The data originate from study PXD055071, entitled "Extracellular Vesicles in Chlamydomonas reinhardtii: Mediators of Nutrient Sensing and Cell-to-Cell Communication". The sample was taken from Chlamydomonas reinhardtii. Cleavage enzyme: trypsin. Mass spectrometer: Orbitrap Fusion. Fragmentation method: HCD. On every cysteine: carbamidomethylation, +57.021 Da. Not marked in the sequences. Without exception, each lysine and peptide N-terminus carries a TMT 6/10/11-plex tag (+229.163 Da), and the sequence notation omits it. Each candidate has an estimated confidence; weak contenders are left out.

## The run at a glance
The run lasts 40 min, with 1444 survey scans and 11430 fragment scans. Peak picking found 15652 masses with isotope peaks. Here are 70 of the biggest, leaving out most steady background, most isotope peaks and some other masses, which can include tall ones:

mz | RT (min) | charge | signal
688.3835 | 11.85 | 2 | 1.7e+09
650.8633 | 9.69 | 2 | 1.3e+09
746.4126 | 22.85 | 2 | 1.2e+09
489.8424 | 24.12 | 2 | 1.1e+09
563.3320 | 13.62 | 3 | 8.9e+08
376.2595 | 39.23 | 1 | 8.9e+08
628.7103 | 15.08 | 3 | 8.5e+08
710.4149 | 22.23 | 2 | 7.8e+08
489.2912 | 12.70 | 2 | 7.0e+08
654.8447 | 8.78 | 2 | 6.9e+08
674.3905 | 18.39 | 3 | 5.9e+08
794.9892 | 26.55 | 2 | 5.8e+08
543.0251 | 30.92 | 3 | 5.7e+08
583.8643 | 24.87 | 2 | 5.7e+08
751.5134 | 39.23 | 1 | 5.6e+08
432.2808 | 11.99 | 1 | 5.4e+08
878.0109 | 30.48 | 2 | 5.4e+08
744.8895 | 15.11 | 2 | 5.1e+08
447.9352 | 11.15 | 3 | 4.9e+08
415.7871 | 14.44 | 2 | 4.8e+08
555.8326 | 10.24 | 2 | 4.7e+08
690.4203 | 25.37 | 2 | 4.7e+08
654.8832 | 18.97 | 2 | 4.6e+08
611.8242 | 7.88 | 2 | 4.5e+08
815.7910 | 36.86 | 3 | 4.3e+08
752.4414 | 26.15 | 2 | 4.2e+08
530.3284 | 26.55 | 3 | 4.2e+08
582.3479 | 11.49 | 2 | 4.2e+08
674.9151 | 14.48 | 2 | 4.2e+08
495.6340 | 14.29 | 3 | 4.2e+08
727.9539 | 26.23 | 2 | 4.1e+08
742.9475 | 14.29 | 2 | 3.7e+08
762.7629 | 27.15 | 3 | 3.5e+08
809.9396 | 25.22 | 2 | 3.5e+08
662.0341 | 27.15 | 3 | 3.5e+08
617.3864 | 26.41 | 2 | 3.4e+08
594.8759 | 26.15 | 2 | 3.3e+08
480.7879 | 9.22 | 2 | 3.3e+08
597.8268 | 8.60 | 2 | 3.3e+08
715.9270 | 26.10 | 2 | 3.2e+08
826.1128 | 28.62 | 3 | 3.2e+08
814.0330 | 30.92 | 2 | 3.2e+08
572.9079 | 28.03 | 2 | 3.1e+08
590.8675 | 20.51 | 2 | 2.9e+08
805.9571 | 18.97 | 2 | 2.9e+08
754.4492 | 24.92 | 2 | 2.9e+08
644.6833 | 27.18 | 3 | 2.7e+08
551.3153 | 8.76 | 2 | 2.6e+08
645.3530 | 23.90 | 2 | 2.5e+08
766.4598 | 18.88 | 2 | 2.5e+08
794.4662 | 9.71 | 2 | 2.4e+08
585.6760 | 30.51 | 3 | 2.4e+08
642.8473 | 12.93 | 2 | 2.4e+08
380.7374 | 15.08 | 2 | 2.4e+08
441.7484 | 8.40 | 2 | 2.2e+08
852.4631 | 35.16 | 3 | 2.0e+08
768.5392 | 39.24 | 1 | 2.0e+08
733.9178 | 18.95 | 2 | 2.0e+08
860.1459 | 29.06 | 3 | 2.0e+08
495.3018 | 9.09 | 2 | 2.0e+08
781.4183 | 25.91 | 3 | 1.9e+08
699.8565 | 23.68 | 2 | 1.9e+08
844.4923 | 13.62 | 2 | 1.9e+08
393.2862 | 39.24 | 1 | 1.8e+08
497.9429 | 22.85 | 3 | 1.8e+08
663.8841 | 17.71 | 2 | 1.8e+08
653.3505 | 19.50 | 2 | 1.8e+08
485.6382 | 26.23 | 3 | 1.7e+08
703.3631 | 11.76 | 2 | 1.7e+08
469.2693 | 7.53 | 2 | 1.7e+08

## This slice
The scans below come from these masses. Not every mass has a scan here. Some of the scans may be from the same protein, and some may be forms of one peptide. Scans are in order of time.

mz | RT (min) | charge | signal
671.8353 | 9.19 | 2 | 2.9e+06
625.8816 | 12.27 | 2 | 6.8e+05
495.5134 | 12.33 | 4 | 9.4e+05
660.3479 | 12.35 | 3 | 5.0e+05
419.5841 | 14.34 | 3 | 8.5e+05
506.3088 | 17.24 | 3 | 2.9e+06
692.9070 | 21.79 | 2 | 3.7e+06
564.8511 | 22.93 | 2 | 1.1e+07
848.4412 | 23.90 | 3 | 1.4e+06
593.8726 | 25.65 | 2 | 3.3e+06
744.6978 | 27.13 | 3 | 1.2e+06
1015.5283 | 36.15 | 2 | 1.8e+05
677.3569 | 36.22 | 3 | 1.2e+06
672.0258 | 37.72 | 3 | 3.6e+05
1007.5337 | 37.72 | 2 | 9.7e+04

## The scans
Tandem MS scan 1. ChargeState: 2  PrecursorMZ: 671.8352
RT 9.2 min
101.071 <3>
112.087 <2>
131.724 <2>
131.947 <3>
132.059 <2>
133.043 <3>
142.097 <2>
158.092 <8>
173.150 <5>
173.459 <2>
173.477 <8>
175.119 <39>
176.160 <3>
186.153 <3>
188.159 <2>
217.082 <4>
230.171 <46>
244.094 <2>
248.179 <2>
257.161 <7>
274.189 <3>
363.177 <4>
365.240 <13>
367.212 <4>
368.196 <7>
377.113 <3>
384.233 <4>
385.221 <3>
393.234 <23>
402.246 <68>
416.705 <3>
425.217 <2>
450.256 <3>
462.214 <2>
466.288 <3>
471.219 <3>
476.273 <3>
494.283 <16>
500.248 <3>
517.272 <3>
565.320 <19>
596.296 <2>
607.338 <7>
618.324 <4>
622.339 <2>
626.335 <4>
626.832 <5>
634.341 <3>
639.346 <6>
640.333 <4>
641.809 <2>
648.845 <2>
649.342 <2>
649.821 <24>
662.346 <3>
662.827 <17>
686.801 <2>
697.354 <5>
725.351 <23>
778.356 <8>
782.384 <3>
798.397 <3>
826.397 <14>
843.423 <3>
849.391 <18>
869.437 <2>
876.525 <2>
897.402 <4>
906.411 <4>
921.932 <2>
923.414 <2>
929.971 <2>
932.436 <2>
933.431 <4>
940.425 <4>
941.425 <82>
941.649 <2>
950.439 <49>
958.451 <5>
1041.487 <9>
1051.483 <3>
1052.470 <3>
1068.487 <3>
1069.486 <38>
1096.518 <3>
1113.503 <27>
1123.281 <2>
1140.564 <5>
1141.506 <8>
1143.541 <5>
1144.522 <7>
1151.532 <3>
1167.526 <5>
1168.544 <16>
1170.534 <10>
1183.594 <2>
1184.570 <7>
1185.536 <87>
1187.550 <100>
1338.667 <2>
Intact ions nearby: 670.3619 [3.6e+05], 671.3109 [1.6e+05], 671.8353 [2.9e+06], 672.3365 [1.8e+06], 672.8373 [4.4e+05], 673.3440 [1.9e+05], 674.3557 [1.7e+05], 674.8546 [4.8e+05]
Ions assigned:
y1 +R: 175.119
y2 +V: 274.189
y3 +Q: 402.246
y4 +D: 517.272
y5 +T: 618.324
y6 +C: 778.356
y7 +A: 849.391
y8 +T: 950.439
b1 +Y: 393.234
b2 +T: 494.283
b3 +A: 565.320
b4 +C: 725.351
b5 +T: 826.397
b6 +D: 941.425
b7 +Q: 1069.486
b8 +V: 1168.544
y1-17: 158.092
y2-17: 257.161
y3-18: 384.233
y3-17: 385.221
y4-17: 500.248
y8-18: 932.436
b2-18: 476.273
b6-18: 923.414
b7-18: 1051.483
b8-17: 1151.532
a1: 365.240
a2: 466.288
a4: 697.354
a7: 1041.487
a8: 1140.564
p-18^2+: 662.827
int. TD: 217.082
int. DQ: 244.094
int. CTD: 377.113
imm(Q): 101.071
imm(R-17): 112.087
imm(C(cam)): 133.043
intact tag: 230.171
Interpretation: YTACTDQVR
Reliability: confident, 99%
From: Methyltransferase FkbM domain-containing protein (CHLRE_09g386756v5, A0A2K3DCH6)

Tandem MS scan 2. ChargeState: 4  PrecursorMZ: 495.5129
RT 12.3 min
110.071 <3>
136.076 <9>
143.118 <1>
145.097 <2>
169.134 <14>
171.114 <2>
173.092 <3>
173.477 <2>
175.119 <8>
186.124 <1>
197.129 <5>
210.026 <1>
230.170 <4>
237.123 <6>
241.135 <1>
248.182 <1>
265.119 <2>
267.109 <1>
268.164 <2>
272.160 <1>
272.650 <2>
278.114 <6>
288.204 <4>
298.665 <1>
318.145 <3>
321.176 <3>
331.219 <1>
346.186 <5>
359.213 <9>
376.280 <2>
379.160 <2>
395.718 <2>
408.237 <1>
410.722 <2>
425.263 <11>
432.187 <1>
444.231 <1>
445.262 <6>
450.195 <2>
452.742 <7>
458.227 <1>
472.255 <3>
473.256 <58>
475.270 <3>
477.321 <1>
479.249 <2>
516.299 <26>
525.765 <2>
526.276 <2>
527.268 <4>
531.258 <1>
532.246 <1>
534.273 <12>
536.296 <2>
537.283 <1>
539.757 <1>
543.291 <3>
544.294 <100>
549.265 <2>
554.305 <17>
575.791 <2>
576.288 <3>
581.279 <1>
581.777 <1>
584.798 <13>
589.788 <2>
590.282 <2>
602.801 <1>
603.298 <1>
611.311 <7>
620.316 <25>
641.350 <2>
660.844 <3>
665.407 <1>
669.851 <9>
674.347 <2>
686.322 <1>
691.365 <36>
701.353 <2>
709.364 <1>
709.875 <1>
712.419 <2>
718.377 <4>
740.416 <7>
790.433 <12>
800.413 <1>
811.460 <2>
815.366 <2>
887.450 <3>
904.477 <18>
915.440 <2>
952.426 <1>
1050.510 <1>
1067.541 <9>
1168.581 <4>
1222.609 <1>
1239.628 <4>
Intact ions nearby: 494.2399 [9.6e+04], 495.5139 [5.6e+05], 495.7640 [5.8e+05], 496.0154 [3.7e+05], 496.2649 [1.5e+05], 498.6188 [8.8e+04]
Ions assigned:
y1 +R: 175.119
y2 +L: 288.204
y3 +H: 425.263
y4 +E: 554.305
y5 +H: 691.365
y5^2+: 346.186
y6 +V: 790.433
y6^2+: 395.718
y7 +N: 904.477
y7^2+: 452.742
y8 +Y: 1067.541
y8^2+: 534.273
y9 +T: 1168.581
y9^2+: 584.798
y10 +A: 1239.628
y10^2+: 620.316
y11^2+ +V: 669.851
y12^2+ +P: 718.377
y12^3+: 479.249
b1 +E: 359.213
b2 +N: 473.256
b3 +A: 544.294
b4 +P: 641.350
b5 +V: 740.416
b6 +A: 811.460
y3-17: 408.237
y4-18: 536.296
y4-17: 537.283
y7-17: 887.450
y7-17^2+: 444.231
y8-17: 1050.510
y8-17^2+: 525.765
y9-18^2+: 575.791
y9-17^2+: 576.288
y10-17: 1222.609
y10-18^2+: 611.311
y11-18^2+: 660.844
b3-17: 527.268
a1: 331.219
a2: 445.262
a3: 516.299
a5: 712.419
int. VA-28: 143.118
int. AT-28: 145.097
int. PV-28: 169.134
int. VA: 171.114
int. AT: 173.092
int. PV: 197.129
int. TY-28: 237.123
int. TY: 265.119
int. HE: 267.109
int. APV: 268.164
int. VAT: 272.160
int. YN: 278.114
int. TYN: 379.160
imm(H): 110.071
imm(Y): 136.076
intact tag: 230.170
Interpretation: ENAPVATYNVHEHLR
Reliability: confident, 99%
From: Serine/threonine-protein phosphatase 2A 55 kDa regulatory subunit B (CHLRE_01g055420v5, A8JCR1)

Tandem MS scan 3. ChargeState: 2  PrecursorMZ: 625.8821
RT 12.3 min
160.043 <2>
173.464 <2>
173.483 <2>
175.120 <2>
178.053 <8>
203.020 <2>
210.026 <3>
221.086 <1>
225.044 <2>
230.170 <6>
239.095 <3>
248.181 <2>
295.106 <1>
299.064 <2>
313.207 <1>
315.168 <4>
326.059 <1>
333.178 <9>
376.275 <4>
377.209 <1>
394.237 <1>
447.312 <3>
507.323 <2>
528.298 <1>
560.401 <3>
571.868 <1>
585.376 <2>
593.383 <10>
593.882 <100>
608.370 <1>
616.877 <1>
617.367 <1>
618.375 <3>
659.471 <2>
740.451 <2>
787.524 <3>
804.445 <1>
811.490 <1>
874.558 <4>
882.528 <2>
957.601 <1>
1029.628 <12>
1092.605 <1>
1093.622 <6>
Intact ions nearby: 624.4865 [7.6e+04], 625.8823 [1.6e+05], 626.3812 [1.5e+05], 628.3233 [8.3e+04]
Ions assigned:
y1 +K: 376.275
y2 +A: 447.312
y3 +I: 560.401
y4 +V: 659.471
y5 +Q: 787.524
y6 +S: 874.558
b1 +M[Oxidation]: 377.209
b5: 804.445
b3-64: 528.298
b5-64: 740.451
b6-64: 811.490
p-64^2+: 593.882
p-18^2+: 616.877
p-17^2+: 617.367
intact tag: 230.170
Interpretation: M[Oxidation]SQVIAK
Reliability: probable, 90%
From: NADH-cytochrome b5 reductase (CHLRE_03g145547v5, A0A2K3DVA5)

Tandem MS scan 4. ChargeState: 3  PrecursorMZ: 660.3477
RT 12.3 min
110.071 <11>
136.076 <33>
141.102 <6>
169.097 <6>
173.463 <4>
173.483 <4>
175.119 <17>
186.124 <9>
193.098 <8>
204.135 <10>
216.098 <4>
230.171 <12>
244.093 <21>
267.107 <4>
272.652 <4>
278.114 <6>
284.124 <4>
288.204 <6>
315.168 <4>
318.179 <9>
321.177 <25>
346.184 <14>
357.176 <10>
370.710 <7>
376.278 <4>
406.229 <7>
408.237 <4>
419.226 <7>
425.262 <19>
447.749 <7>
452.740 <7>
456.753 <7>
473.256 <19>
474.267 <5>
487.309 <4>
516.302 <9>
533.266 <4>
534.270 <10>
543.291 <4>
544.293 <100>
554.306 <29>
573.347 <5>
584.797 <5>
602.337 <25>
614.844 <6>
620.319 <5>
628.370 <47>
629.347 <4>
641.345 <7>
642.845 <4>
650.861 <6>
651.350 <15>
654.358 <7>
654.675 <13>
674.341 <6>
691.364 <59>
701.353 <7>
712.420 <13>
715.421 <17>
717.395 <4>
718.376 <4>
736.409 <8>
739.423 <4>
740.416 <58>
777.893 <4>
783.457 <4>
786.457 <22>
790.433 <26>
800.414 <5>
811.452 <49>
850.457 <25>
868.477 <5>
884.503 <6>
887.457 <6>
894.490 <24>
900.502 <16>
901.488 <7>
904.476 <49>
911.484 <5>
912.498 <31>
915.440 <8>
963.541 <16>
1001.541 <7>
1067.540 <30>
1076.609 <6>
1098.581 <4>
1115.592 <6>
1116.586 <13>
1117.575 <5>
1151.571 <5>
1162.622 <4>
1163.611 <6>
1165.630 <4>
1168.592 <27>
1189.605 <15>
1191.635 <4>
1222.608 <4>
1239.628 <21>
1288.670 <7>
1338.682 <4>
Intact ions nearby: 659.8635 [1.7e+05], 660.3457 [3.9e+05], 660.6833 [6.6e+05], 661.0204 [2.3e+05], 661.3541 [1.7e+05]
Same neutral mass as scan 2, in a different charge state and at about the same time. Shared peaks include that scan's y7^2+, y8, y8^2+, y9, y9^2+, y10, y10^2+ and y12^2+.
Ions assigned:
y1 +R: 175.119
y2 +L: 288.204
y3 +H: 425.262
y4 +E: 554.306
y5 +H: 691.364
y5^2+: 346.184
y6 +V: 790.433
y7 +N: 904.476
y7^2+: 452.740
y8 +Y: 1067.540
y8^2+: 534.270
y9 +T: 1168.592
y9^2+: 584.797
y10 +A: 1239.628
y10^2+: 620.319
y11 +V: 1338.682
y12^2+ +P: 718.376
b2 +EN: 473.256
b3 +A: 544.293
b4 +P: 641.345
b5 +V: 740.416
b6 +A: 811.452
b7 +T: 912.498
b9 +YN: 1189.605
b10 +V: 1288.670
b12^2+ +HE: 777.893
y3-17: 408.237
y5-17: 674.341
y7-17: 887.457
y9-17: 1151.571
y10-17: 1222.608
b7-18: 894.490
a3: 516.302
a5: 712.420
a6: 783.457
a7: 884.503
p-17^3+: 654.675
int. AP-28: 141.102
int. AP: 169.097
int. HE: 267.107
int. YN: 278.114
imm(H): 110.071
imm(Y): 136.076
intact tag: 230.171
Interpretation: ENAPVATYNVHEHLR
Reliability: confident, 99%
From: Serine/threonine-protein phosphatase 2A 55 kDa regulatory subunit B (CHLRE_01g055420v5, A8JCR1)

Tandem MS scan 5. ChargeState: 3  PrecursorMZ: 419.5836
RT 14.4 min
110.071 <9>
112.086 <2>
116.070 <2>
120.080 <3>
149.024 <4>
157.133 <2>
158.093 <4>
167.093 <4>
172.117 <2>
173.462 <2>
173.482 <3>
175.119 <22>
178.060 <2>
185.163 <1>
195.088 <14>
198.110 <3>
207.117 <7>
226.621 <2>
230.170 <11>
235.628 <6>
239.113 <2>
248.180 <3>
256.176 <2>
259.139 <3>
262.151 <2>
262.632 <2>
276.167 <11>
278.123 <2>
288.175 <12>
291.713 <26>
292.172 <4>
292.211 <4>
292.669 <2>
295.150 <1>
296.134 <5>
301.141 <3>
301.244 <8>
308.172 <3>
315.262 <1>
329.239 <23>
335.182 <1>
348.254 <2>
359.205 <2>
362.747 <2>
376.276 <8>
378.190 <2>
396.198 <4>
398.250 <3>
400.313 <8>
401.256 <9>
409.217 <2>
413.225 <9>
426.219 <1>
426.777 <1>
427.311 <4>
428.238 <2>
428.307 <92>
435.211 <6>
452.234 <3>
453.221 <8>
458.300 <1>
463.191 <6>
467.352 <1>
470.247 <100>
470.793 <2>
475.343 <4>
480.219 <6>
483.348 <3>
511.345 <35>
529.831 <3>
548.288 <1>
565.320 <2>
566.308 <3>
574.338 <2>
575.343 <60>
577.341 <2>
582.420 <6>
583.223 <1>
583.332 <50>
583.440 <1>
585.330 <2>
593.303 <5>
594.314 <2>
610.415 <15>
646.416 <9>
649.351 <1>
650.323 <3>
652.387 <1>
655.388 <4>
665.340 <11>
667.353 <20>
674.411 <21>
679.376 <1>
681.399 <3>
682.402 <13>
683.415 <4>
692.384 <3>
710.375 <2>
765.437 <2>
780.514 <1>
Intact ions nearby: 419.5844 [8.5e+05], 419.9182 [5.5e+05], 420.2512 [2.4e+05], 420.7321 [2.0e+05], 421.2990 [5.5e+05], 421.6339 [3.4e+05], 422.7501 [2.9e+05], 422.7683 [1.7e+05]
Ions assigned:
y1 +R: 175.119
y2 +T: 276.167
y3 +H: 413.225
y3^2+: 207.117
y4 +G: 470.247
y4^2+: 235.628
y5 +L: 583.332
y5^2+: 292.172
y6 +V: 682.402
b1 +V: 329.239
b2 +V: 428.307
b3 +M[Oxidation]: 575.343
b4 +V: 674.411
y1-17: 158.093
y2-17: 259.139
y3-17: 396.198
y3-18^2+: 198.110
y4-18: 452.234
y4-17: 453.221
y4-18^2+: 226.621
y5-18: 565.320
y5-17: 566.308
y7-64: 765.437
b3-64: 511.345
b4-64: 610.415
b6-64: 780.514
a1: 301.244
a2: 400.313
a4: 646.416
p-64^3+: 398.250
int. GH-28: 167.093
int. GH: 195.088
int. HT: 239.113
int. GHT-18: 278.123
int. GHT: 296.134
int. LGH: 308.172
int. LGHT: 409.217
imm(H): 110.071
imm(R-17): 112.086
intact tag: 230.170
Interpretation: VVM[Oxidation]VLGHTR
Reliability: confident, 99%
From: Carbonic anhydrase (Cah6, Q6S7R9)

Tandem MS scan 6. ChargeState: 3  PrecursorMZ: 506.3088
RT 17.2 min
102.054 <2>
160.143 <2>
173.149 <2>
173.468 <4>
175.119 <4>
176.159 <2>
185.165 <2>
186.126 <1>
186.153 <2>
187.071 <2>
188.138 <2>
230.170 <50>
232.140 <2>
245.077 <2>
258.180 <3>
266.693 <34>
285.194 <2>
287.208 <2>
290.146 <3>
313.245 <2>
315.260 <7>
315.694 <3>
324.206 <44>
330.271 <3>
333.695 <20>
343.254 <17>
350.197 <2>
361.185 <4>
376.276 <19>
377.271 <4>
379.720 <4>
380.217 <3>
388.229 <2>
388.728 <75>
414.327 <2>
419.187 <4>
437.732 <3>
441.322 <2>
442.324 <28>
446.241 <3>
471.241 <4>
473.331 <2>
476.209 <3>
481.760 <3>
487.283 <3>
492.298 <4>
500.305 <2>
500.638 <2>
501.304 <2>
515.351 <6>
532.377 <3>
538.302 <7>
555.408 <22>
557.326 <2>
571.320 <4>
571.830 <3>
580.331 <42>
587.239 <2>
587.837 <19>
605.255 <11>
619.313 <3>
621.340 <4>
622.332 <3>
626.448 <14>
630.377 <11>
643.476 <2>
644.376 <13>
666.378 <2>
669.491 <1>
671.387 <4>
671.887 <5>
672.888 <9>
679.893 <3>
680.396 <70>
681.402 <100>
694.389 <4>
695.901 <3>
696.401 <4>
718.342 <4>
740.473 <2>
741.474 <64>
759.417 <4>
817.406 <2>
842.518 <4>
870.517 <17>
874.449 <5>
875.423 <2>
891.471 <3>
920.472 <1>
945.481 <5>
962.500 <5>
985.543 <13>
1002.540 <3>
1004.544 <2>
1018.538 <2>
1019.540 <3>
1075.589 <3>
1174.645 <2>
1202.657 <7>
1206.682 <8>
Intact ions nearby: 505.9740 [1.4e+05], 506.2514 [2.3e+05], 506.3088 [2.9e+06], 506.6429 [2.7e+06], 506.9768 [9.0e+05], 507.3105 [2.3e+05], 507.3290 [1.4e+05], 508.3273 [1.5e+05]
Ions assigned:
y1 +K: 376.276
y2 +R: 532.377
y2^2+: 266.693
y3^2+ +D: 324.206
y4^2+ +E: 388.728
y5 +D: 891.471
y5^2+: 446.241
y6^2+ +A: 481.760
y7 +I: 1075.589
y7^2+: 538.302
y8^2+ +V: 587.837
b1 +L: 343.254
b2 +V: 442.324
b3 +I: 555.408
b4 +A: 626.448
b5 +D: 741.474
b6 +E: 870.517
b7 +D: 985.543
b8^2+ +R: 571.320
y2-17: 515.351
y2-17^2+: 258.180
y3-17: 630.377
y3-17^2+: 315.694
y4-17: 759.417
y4-18^2+: 379.720
y4-17^2+: 380.217
y5-17: 874.449
y5-17^2+: 437.732
y6-17: 945.481
a1: 315.260
a2: 414.327
a6: 842.518
p-18^3+: 500.305
p-17^3+: 500.638
int. AD: 187.071
int. DE: 245.077
imm(E): 102.054
intact tag: 230.170
Interpretation: LVIADEDRK
Reliability: confident, 99%
From: Uncharacterized protein (CHLRE_17g741950v5, A0A2K3CRT2)

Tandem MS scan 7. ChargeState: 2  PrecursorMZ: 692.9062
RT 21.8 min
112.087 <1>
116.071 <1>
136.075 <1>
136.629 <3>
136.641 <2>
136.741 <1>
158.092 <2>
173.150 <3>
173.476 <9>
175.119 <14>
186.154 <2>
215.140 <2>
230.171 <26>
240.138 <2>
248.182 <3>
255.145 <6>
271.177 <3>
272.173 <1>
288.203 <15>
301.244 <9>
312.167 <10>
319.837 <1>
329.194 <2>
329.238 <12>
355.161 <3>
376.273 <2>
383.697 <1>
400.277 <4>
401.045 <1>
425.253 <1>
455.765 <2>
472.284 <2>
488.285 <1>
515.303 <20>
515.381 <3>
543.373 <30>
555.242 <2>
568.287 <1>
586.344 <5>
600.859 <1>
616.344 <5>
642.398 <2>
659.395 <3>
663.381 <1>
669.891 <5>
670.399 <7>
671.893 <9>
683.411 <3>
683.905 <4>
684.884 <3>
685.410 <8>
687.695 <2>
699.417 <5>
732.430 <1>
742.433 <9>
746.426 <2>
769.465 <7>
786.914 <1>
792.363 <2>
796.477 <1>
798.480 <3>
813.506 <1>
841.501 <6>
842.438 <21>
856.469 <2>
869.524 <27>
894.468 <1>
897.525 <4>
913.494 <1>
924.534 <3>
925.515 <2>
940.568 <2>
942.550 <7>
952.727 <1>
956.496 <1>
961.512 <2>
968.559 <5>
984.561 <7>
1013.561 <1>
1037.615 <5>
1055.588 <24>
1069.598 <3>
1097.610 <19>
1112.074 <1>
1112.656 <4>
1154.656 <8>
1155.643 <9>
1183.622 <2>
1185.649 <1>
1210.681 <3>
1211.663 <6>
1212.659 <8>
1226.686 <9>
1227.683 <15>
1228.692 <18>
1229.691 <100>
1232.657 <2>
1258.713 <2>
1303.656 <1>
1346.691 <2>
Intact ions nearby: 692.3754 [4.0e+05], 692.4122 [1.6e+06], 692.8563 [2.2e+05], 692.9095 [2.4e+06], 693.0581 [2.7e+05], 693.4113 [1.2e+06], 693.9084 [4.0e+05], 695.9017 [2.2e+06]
Ions assigned:
y1 +R: 175.119
y2 +P: 272.173
y3 +G: 329.194
y6 +VTL: 642.398
y7 +G: 699.417
y8 +V: 798.480
y9 +A: 869.524
y11 +AD: 1055.588
b1 +V: 329.238
b2 +A: 400.277
b3 +D: 515.303
b4 +A: 586.344
b5 +V: 685.410
b6 +G: 742.433
b7 +V: 841.501
b8 +T: 942.550
b10 +LG: 1112.656
y1-17: 158.092
y2-17: 255.145
y3-17: 312.167
y4-17: 425.253
b8-18: 924.534
b9-18: 1037.615
a1: 301.244
a7: 813.506
p-18^2+: 683.411
p-17^2+: 683.905
imm(R-17): 112.087
intact tag: 230.171
Interpretation: VADAVGVTLGPR picked at isotope +1
Reliability: probable, 90%
From: RuBisCO large subunit-binding protein subunit alpha, chloroplastic (Q42694)

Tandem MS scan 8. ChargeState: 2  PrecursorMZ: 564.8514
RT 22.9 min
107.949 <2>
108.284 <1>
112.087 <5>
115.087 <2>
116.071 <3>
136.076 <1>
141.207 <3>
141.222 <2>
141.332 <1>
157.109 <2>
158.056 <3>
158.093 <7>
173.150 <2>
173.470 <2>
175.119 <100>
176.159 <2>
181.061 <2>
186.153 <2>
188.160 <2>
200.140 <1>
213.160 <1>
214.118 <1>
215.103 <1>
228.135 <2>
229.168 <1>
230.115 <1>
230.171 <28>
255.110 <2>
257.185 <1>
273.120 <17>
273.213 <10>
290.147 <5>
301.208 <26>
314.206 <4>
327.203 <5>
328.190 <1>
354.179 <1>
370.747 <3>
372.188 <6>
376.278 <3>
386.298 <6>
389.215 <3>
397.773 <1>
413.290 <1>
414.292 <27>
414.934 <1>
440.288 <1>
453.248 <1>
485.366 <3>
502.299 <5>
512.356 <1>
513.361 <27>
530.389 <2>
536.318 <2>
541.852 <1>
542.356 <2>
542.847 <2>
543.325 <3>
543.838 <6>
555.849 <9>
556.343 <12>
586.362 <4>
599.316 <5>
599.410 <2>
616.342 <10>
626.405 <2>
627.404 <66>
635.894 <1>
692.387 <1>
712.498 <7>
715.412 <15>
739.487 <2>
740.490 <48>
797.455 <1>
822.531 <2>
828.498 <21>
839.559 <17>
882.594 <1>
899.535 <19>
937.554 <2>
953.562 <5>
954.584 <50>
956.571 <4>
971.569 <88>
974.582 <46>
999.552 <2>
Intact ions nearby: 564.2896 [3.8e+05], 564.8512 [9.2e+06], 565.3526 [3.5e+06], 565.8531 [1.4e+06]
Ions assigned:
y1 +R: 175.119
y2 +D: 290.147
y3 +V: 389.215
y4 +L: 502.299
y5 +N: 616.342
y6 +V: 715.412
y7 +L: 828.498
b1 +A: 301.208
b2 +L: 414.292
b3 +V: 513.361
b4 +N: 627.404
b5 +L: 740.490
b6 +V: 839.559
b7 +D: 954.584
y1-18: 157.109
y1-17: 158.093
y2-17: 273.120
y3-17: 372.188
y5-17: 599.316
b6-17: 822.531
b7-17: 937.554
a1: 273.213
a2: 386.298
a3: 485.366
a4: 599.410
a5: 712.498
p-18^2+: 555.849
p-17^2+: 556.343
int. NL-28: 200.140
int. LV: 213.160
int. VN: 214.118
int. VD: 215.103
int. NL: 228.135
int. LVN: 327.203
int. LVD: 328.190
int. LVNL: 440.288
imm(R-17): 112.087
intact tag: 230.171
Interpretation: ALVNLVDR
Reliability: confident, 99%
From: Flagellar associated protein (CHLRE_12g487700v5, A0A2K3D2B3)

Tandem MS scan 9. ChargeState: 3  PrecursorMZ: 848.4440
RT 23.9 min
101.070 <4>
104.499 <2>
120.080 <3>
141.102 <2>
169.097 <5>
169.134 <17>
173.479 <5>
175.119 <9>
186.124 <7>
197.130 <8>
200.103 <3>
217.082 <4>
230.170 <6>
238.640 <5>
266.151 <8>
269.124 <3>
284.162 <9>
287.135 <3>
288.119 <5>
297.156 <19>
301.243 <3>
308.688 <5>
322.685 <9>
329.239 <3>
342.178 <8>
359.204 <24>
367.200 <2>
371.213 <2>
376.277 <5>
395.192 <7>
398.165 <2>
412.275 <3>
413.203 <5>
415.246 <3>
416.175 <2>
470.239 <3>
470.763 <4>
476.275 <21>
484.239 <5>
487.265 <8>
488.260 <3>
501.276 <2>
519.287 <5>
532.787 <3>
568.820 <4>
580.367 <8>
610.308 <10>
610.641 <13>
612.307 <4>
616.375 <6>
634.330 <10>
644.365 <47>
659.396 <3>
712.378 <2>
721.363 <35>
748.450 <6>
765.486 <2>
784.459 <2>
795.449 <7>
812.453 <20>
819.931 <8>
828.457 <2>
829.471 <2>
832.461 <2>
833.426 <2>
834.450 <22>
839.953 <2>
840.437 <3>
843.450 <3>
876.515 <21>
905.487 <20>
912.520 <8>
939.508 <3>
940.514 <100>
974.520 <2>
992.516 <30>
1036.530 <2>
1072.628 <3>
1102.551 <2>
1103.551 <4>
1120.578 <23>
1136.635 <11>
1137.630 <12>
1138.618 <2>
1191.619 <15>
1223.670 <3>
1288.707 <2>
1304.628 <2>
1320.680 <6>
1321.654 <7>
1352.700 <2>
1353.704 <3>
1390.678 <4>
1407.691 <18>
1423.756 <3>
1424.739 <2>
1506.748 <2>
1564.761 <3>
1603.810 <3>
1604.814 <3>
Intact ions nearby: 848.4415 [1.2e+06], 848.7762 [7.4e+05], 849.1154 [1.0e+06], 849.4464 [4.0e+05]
Ions assigned:
y1 +R: 175.119
y3 +PS: 359.204
y4 +Q: 487.265
y5 +F: 634.330
y6 +S: 721.363
y7 +I: 834.450
y8 +A: 905.487
y9 +S: 992.516
y10 +Q: 1120.578
y11 +A: 1191.619
y13 +SE: 1407.691
y14 +V: 1506.748
y15 +P: 1603.810
b1 +V: 329.239
b2 +M[Oxidation]: 476.275
b4 +PA: 644.365
b6 +PA: 812.453
b7 +Q: 940.514
b9 +PV: 1136.635
b10 +S: 1223.670
b11 +E: 1352.700
b12 +A: 1423.756
y3-17: 342.178
y4-17: 470.239
y10-17: 1103.551
b2-64: 412.275
b4-64: 580.367
b7-64: 876.515
b11-64: 1288.707
a1: 301.243
a4: 616.375
a6: 784.459
a7: 912.520
int. PA-28: 141.102
int. PA: 169.097
int. PV-28: 169.134
int. PV: 197.130
int. AQ: 200.103
int. SE: 217.082
int. PAP: 266.151
int. AQS-18: 269.124
int. PVS: 284.162
int. AQS: 287.135
int. SEA: 288.119
int. PAQ: 297.156
int. PVSE: 413.203
int. SEAQ: 416.175
int. PVSEA: 484.239
imm(Q): 101.070
imm(F): 120.080
intact tag: 230.170
b9 isotope: 1137.630
b11 isotope: 1353.704
y15 isotope: 1604.814
Interpretation: VM[Oxidation]PAPAQPVSEAQSAISFQPSR
Reliability: confident, 99%
From: Carbonic anhydrase (Cah6, Q6S7R9)

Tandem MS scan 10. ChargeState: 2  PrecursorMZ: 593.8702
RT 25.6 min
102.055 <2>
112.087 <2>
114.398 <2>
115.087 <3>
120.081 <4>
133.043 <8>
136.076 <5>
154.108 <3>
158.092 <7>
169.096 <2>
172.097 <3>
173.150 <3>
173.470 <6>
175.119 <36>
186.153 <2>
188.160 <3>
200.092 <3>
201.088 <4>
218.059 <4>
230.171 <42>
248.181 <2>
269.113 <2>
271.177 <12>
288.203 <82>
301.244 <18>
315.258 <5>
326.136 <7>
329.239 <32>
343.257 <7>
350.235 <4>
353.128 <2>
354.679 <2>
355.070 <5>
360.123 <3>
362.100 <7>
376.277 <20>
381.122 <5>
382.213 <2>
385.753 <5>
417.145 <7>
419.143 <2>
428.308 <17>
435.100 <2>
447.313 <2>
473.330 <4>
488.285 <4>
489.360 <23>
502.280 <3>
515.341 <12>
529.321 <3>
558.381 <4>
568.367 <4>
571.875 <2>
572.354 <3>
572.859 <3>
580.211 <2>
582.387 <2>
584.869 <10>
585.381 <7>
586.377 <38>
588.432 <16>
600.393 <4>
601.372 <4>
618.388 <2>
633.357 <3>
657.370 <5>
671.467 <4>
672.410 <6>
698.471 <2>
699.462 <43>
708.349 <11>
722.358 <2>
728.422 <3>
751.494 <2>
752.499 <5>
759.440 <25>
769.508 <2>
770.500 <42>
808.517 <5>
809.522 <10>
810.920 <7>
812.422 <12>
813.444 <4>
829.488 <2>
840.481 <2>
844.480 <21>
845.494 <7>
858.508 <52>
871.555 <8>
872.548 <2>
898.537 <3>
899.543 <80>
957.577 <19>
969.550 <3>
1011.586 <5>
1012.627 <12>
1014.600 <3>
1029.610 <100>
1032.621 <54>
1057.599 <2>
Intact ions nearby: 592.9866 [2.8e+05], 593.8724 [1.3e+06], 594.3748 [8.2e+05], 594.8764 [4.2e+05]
Ions assigned:
y1 +R: 175.119
y2 +L: 288.203
y4 +AE: 488.285
y5 +I: 601.372
y6 +A: 672.410
y7 +S: 759.440
y8 +V: 858.508
b1 +V: 329.239
b2 +V: 428.308
b3 +S: 515.341
b4 +A: 586.377
b5 +I: 699.462
b6 +A: 770.500
b7 +E: 899.543
b8 +L: 1012.627
y1-17: 158.092
y2-17: 271.177
b4-18: 568.367
a1: 301.244
a4: 558.381
a5: 671.467
p-18^2+: 584.869
int. AE: 201.088
imm(E): 102.055
imm(R-17): 112.087
intact tag: 230.171
Interpretation: VVSAIAELR
Reliability: confident, 99%
From: Flagellar associated protein (CHLRE_12g487700v5, A0A2K3D2B3)

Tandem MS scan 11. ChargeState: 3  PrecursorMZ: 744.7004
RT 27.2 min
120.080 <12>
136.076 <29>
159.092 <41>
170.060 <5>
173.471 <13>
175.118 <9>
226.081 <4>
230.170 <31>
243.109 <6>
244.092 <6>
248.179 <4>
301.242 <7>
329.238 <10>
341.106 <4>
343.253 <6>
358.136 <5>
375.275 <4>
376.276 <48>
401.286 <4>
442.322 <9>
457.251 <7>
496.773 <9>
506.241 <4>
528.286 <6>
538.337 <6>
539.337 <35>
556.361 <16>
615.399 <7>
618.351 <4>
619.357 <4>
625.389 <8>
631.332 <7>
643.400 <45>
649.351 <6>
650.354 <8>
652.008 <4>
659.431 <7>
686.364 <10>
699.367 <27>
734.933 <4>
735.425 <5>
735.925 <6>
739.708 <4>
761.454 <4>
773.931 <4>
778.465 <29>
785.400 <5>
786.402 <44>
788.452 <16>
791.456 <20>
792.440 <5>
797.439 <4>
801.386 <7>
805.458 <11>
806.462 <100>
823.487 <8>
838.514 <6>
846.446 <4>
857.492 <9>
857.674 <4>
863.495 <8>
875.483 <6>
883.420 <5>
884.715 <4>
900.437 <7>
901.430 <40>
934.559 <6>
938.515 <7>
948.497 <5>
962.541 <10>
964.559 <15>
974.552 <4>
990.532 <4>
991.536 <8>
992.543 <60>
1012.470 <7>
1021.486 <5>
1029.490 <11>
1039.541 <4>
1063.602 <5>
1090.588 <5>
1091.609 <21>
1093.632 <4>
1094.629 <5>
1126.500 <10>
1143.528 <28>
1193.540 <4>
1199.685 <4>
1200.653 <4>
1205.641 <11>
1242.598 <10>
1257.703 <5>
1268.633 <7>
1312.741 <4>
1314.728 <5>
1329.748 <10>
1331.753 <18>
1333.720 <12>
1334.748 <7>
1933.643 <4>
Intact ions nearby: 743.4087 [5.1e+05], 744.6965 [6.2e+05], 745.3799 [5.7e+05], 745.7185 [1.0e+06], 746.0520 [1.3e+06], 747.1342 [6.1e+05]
Ions assigned:
y1 +R: 175.118
y4 +PAN: 457.251
y5 +A: 528.286
y7 +GT: 686.364
y8 +D: 801.386
y10 +GY: 1021.486
y12 +N[Deamidated]G: 1193.540
b1 +L: 343.253
b5: 791.456
b6 +F: 938.515
b10: 1268.633
imm(F): 120.080
imm(Y): 136.076
intact tag: 230.170
Interpretation: LIGYDFTN[Deamidated]GGYDGTAPANR
Reliability: possible, 40%
Could also be: other (possible, 60%)
From: Flagellar associated protein (CHLRE_12g487700v5, A0A2K3D2B3), if the peptide is right

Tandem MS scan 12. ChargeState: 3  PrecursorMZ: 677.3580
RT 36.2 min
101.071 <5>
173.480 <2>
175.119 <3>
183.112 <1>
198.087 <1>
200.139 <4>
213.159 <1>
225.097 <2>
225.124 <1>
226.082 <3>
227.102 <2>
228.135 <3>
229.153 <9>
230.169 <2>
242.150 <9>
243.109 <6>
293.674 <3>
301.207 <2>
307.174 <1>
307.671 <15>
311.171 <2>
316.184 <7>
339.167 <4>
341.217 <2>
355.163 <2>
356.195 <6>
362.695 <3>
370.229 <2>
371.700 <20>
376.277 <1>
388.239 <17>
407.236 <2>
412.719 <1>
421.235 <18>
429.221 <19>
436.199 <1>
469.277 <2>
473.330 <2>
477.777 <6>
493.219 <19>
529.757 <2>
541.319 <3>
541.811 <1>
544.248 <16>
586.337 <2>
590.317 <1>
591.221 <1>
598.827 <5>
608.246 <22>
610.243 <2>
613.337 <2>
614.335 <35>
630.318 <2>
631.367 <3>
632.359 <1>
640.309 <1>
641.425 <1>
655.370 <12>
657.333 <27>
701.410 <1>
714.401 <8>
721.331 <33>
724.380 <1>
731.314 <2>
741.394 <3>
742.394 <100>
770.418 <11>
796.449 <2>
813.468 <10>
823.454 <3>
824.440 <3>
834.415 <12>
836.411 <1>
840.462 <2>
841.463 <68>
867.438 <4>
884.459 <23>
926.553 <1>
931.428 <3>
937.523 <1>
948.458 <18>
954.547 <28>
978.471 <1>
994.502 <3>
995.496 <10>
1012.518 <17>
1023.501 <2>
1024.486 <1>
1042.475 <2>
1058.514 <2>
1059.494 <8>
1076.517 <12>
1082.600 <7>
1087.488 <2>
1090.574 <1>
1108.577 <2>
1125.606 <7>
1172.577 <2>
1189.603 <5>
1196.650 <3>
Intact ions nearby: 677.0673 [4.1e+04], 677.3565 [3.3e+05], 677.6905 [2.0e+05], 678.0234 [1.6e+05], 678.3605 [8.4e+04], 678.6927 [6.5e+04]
Ions assigned:
y1 +R: 175.119
y3 +NM[Oxidation]: 436.199
y4 +G: 493.219
y5 +D: 608.246
y6 +L: 721.331
y7 +L: 834.415
y8 +N: 948.458
y9 +Q: 1076.517
y10 +L: 1189.603
b1 +A: 301.207
b2 +S: 388.239
b4 +PE: 614.335
b5 +Q: 742.394
b6 +V: 841.463
b7 +L: 954.547
b8 +Q: 1082.600
b9 +N: 1196.650
y4-64: 429.221
y5-64: 544.248
y5-17: 591.221
y6-64: 657.333
y7-64: 770.418
y8-64: 884.459
y8-17: 931.428
y9-64: 1012.518
y9-18: 1058.514
y9-17: 1059.494
y9-18^2+: 529.757
y10-64: 1125.606
y10-17: 1172.577
b2-18: 370.229
b5-18: 724.380
b6-18: 823.454
b6-17: 824.440
b7-17: 937.523
a4: 586.337
a5: 714.401
a6: 813.468
a7: 926.553
int. QV-28: 200.139
int. VL: 213.159
int. PE: 227.102
int. QV: 228.135
int. LQ: 242.150
int. QN: 243.109
int. QVL: 341.217
int. PEQ: 355.163
int. LQN: 356.195
int. QVLQ: 469.277
imm(Q): 101.071
intact tag: 230.169
Interpretation: ASPEQVLQNLLDGNM[Oxidation]R
Reliability: confident, 99%
From: Carbonic anhydrase (Cah6, Q6S7R9)

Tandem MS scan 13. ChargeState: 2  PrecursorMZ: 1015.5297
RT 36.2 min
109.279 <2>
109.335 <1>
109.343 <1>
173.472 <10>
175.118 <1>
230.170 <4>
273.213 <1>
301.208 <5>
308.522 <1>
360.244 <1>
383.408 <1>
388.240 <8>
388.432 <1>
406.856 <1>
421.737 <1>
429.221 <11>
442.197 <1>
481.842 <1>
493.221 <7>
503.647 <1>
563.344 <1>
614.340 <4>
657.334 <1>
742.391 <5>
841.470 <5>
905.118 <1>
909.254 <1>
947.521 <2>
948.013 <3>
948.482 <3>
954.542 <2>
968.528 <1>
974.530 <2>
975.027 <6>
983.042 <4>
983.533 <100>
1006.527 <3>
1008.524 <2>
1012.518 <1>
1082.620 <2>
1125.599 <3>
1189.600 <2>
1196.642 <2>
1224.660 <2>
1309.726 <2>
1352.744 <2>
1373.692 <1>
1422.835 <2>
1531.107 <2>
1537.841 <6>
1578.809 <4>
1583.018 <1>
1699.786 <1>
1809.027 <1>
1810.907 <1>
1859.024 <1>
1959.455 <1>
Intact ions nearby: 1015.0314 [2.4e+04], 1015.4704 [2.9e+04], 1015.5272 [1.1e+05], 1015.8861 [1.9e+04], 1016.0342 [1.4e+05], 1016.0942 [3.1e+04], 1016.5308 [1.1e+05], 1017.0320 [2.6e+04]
Same neutral mass as scan 12, at another charge and at about the same time. Shared peaks include scan 12's b5, b6, b7, b8, b9, y1, y4 and y10.
Ions assigned:
y1 +R: 175.118
y4 +GNM[Oxidation]: 493.221
y10: 1189.600
b1 +A: 301.208
b2 +S: 388.240
b4 +PE: 614.340
b5 +Q: 742.391
b6 +V: 841.470
b7 +L: 954.542
b8 +Q: 1082.620
b9 +N: 1196.642
b10 +L: 1309.726
b11 +L: 1422.835
b12 +D: 1537.841
y4-64: 429.221
y6-64: 657.334
y9-64: 1012.518
y10-64: 1125.599
a1: 273.213
a2: 360.244
p-64^2+: 983.533
p-18^2+: 1006.527
int. SPEQ: 442.197
intact tag: 230.170
Interpretation: ASPEQVLQNLLDGNM[Oxidation]R
Reliability: confident, 99%
From: Carbonic anhydrase (Cah6, Q6S7R9)

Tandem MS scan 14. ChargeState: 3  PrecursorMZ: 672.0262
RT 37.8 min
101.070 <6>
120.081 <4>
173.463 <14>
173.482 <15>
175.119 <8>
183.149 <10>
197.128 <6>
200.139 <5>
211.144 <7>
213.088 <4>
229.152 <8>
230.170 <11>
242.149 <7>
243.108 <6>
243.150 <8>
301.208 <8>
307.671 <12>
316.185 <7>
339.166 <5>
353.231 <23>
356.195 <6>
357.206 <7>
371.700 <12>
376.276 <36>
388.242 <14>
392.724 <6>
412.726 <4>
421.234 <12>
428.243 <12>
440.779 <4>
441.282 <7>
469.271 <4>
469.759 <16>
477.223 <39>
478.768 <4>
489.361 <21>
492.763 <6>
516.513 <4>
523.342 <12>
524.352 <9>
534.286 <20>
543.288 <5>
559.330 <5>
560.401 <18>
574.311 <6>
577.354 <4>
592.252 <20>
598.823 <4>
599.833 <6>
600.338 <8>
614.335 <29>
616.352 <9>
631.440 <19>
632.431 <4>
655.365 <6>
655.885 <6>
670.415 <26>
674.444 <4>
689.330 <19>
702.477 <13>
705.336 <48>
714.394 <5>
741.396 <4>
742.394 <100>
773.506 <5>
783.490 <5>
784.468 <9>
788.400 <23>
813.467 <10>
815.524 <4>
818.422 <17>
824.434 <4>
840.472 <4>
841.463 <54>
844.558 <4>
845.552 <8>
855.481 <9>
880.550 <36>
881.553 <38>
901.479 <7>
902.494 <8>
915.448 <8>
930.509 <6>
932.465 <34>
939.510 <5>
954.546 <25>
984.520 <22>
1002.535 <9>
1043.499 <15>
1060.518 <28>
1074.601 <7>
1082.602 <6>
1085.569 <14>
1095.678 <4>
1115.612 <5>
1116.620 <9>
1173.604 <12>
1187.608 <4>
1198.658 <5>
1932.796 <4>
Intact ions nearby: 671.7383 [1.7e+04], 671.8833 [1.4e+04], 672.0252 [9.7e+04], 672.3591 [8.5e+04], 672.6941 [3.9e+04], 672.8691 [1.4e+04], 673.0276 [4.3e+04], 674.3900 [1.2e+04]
Relative to scan 13, this peptide measures about 15.99 Da lighter. Shared peaks include scan 13's b1, b2, b4, b5, b6, b7, b8 and y1. Moved by the same mass: that scan's y4 to 477.223, y10 to 1173.604.
Ions assigned:
y1 +R: 175.119
y4 +GNM: 477.223
y5 +D: 592.252
y6 +L: 705.336
y7 +L: 818.422
y8 +N: 932.465
y9 +Q: 1060.518
y10 +L: 1173.604
b1 +A: 301.208
b2 +S: 388.242
b4 +PE: 614.335
b5 +Q: 742.394
b6 +V: 841.463
b7 +L: 954.546
b8 +Q: 1082.602
y9-17: 1043.499
b6-17: 824.434
a5: 714.394
a6: 813.467
int. LQN: 356.195
imm(Q): 101.070
intact tag: 230.170
Interpretation: ASPEQVLQNLLDGNMR
Reliability: confident, 99%
From: Carbonic anhydrase (Cah6, Q6S7R9)
Likely co-fragmented peptide: SELGPAATELLAAALK, 3+, precursor 671.74. Ions: y1 376.276, y2 489.361, b3 559.330, y3 560.401, b4 616.352, y5 702.477, b7 855.481, b9 1085.569, b10 1198.658

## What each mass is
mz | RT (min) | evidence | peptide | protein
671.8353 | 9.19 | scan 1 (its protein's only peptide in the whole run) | YTACTDQVR | Methyltransferase FkbM domain-containing protein (A0A2K3DCH6) (rests on one peptide)
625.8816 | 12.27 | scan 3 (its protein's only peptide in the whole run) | M[Oxidation]SQVIAK | NADH-cytochrome b5 reductase (A0A2K3DVA5) (rests on one peptide)
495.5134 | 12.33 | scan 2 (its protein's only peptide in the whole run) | ENAPVATYNVHEHLR | Serine/threonine-protein phosphatase 2A 55 kDa regulatory subunit B (A8JCR1) (rests on one peptide)
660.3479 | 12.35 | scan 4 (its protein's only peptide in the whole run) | ENAPVATYNVHEHLR | Serine/threonine-protein phosphatase 2A 55 kDa regulatory subunit B (A8JCR1) (rests on one peptide)
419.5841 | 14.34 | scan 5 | VVM[Oxidation]VLGHTR | Cah6
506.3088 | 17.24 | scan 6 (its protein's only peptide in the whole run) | LVIADEDRK | Uncharacterized protein (A0A2K3CRT2) (rests on one peptide)
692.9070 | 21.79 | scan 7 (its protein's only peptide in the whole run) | VADAVGVTLGPR picked at isotope +1 | RuBisCO large subunit-binding protein subunit alpha, chloroplastic (Q42694) (rests on one peptide)
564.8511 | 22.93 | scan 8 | ALVNLVDR | Flagellar associated protein (A0A2K3D2B3)
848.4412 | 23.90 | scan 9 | VM[Oxidation]PAPAQPVSEAQSAISFQPSR | Cah6
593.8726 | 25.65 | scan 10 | VVSAIAELR | Flagellar associated protein (A0A2K3D2B3)
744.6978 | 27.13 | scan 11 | LIGYDFTN[Deamidated]GGYDGTAPANR (only a guess) | Flagellar associated protein (A0A2K3D2B3), if the peptide is right
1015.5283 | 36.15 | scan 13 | ASPEQVLQNLLDGNM[Oxidation]R | Cah6
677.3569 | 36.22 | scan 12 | ASPEQVLQNLLDGNM[Oxidation]R | Cah6
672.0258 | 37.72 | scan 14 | ASPEQVLQNLLDGNMR | Cah6
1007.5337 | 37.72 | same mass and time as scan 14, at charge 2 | ASPEQVLQNLLDGNMR | Cah6

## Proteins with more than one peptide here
- Scans 5, 9, 12, 13 and 14: 3 peptides of Carbonic anhydrase (Cah6, Q6S7R9). These scans cover residues 19-40, 56-71 and 150-158 of its 264 residues.
- Scans 8 and 10: 2 peptides of Flagellar associated protein (CHLRE_12g487700v5, A0A2K3D2B3). These scans cover residues 104-111 and 652-660 of its 741 residues. Scan 11 may belong here too.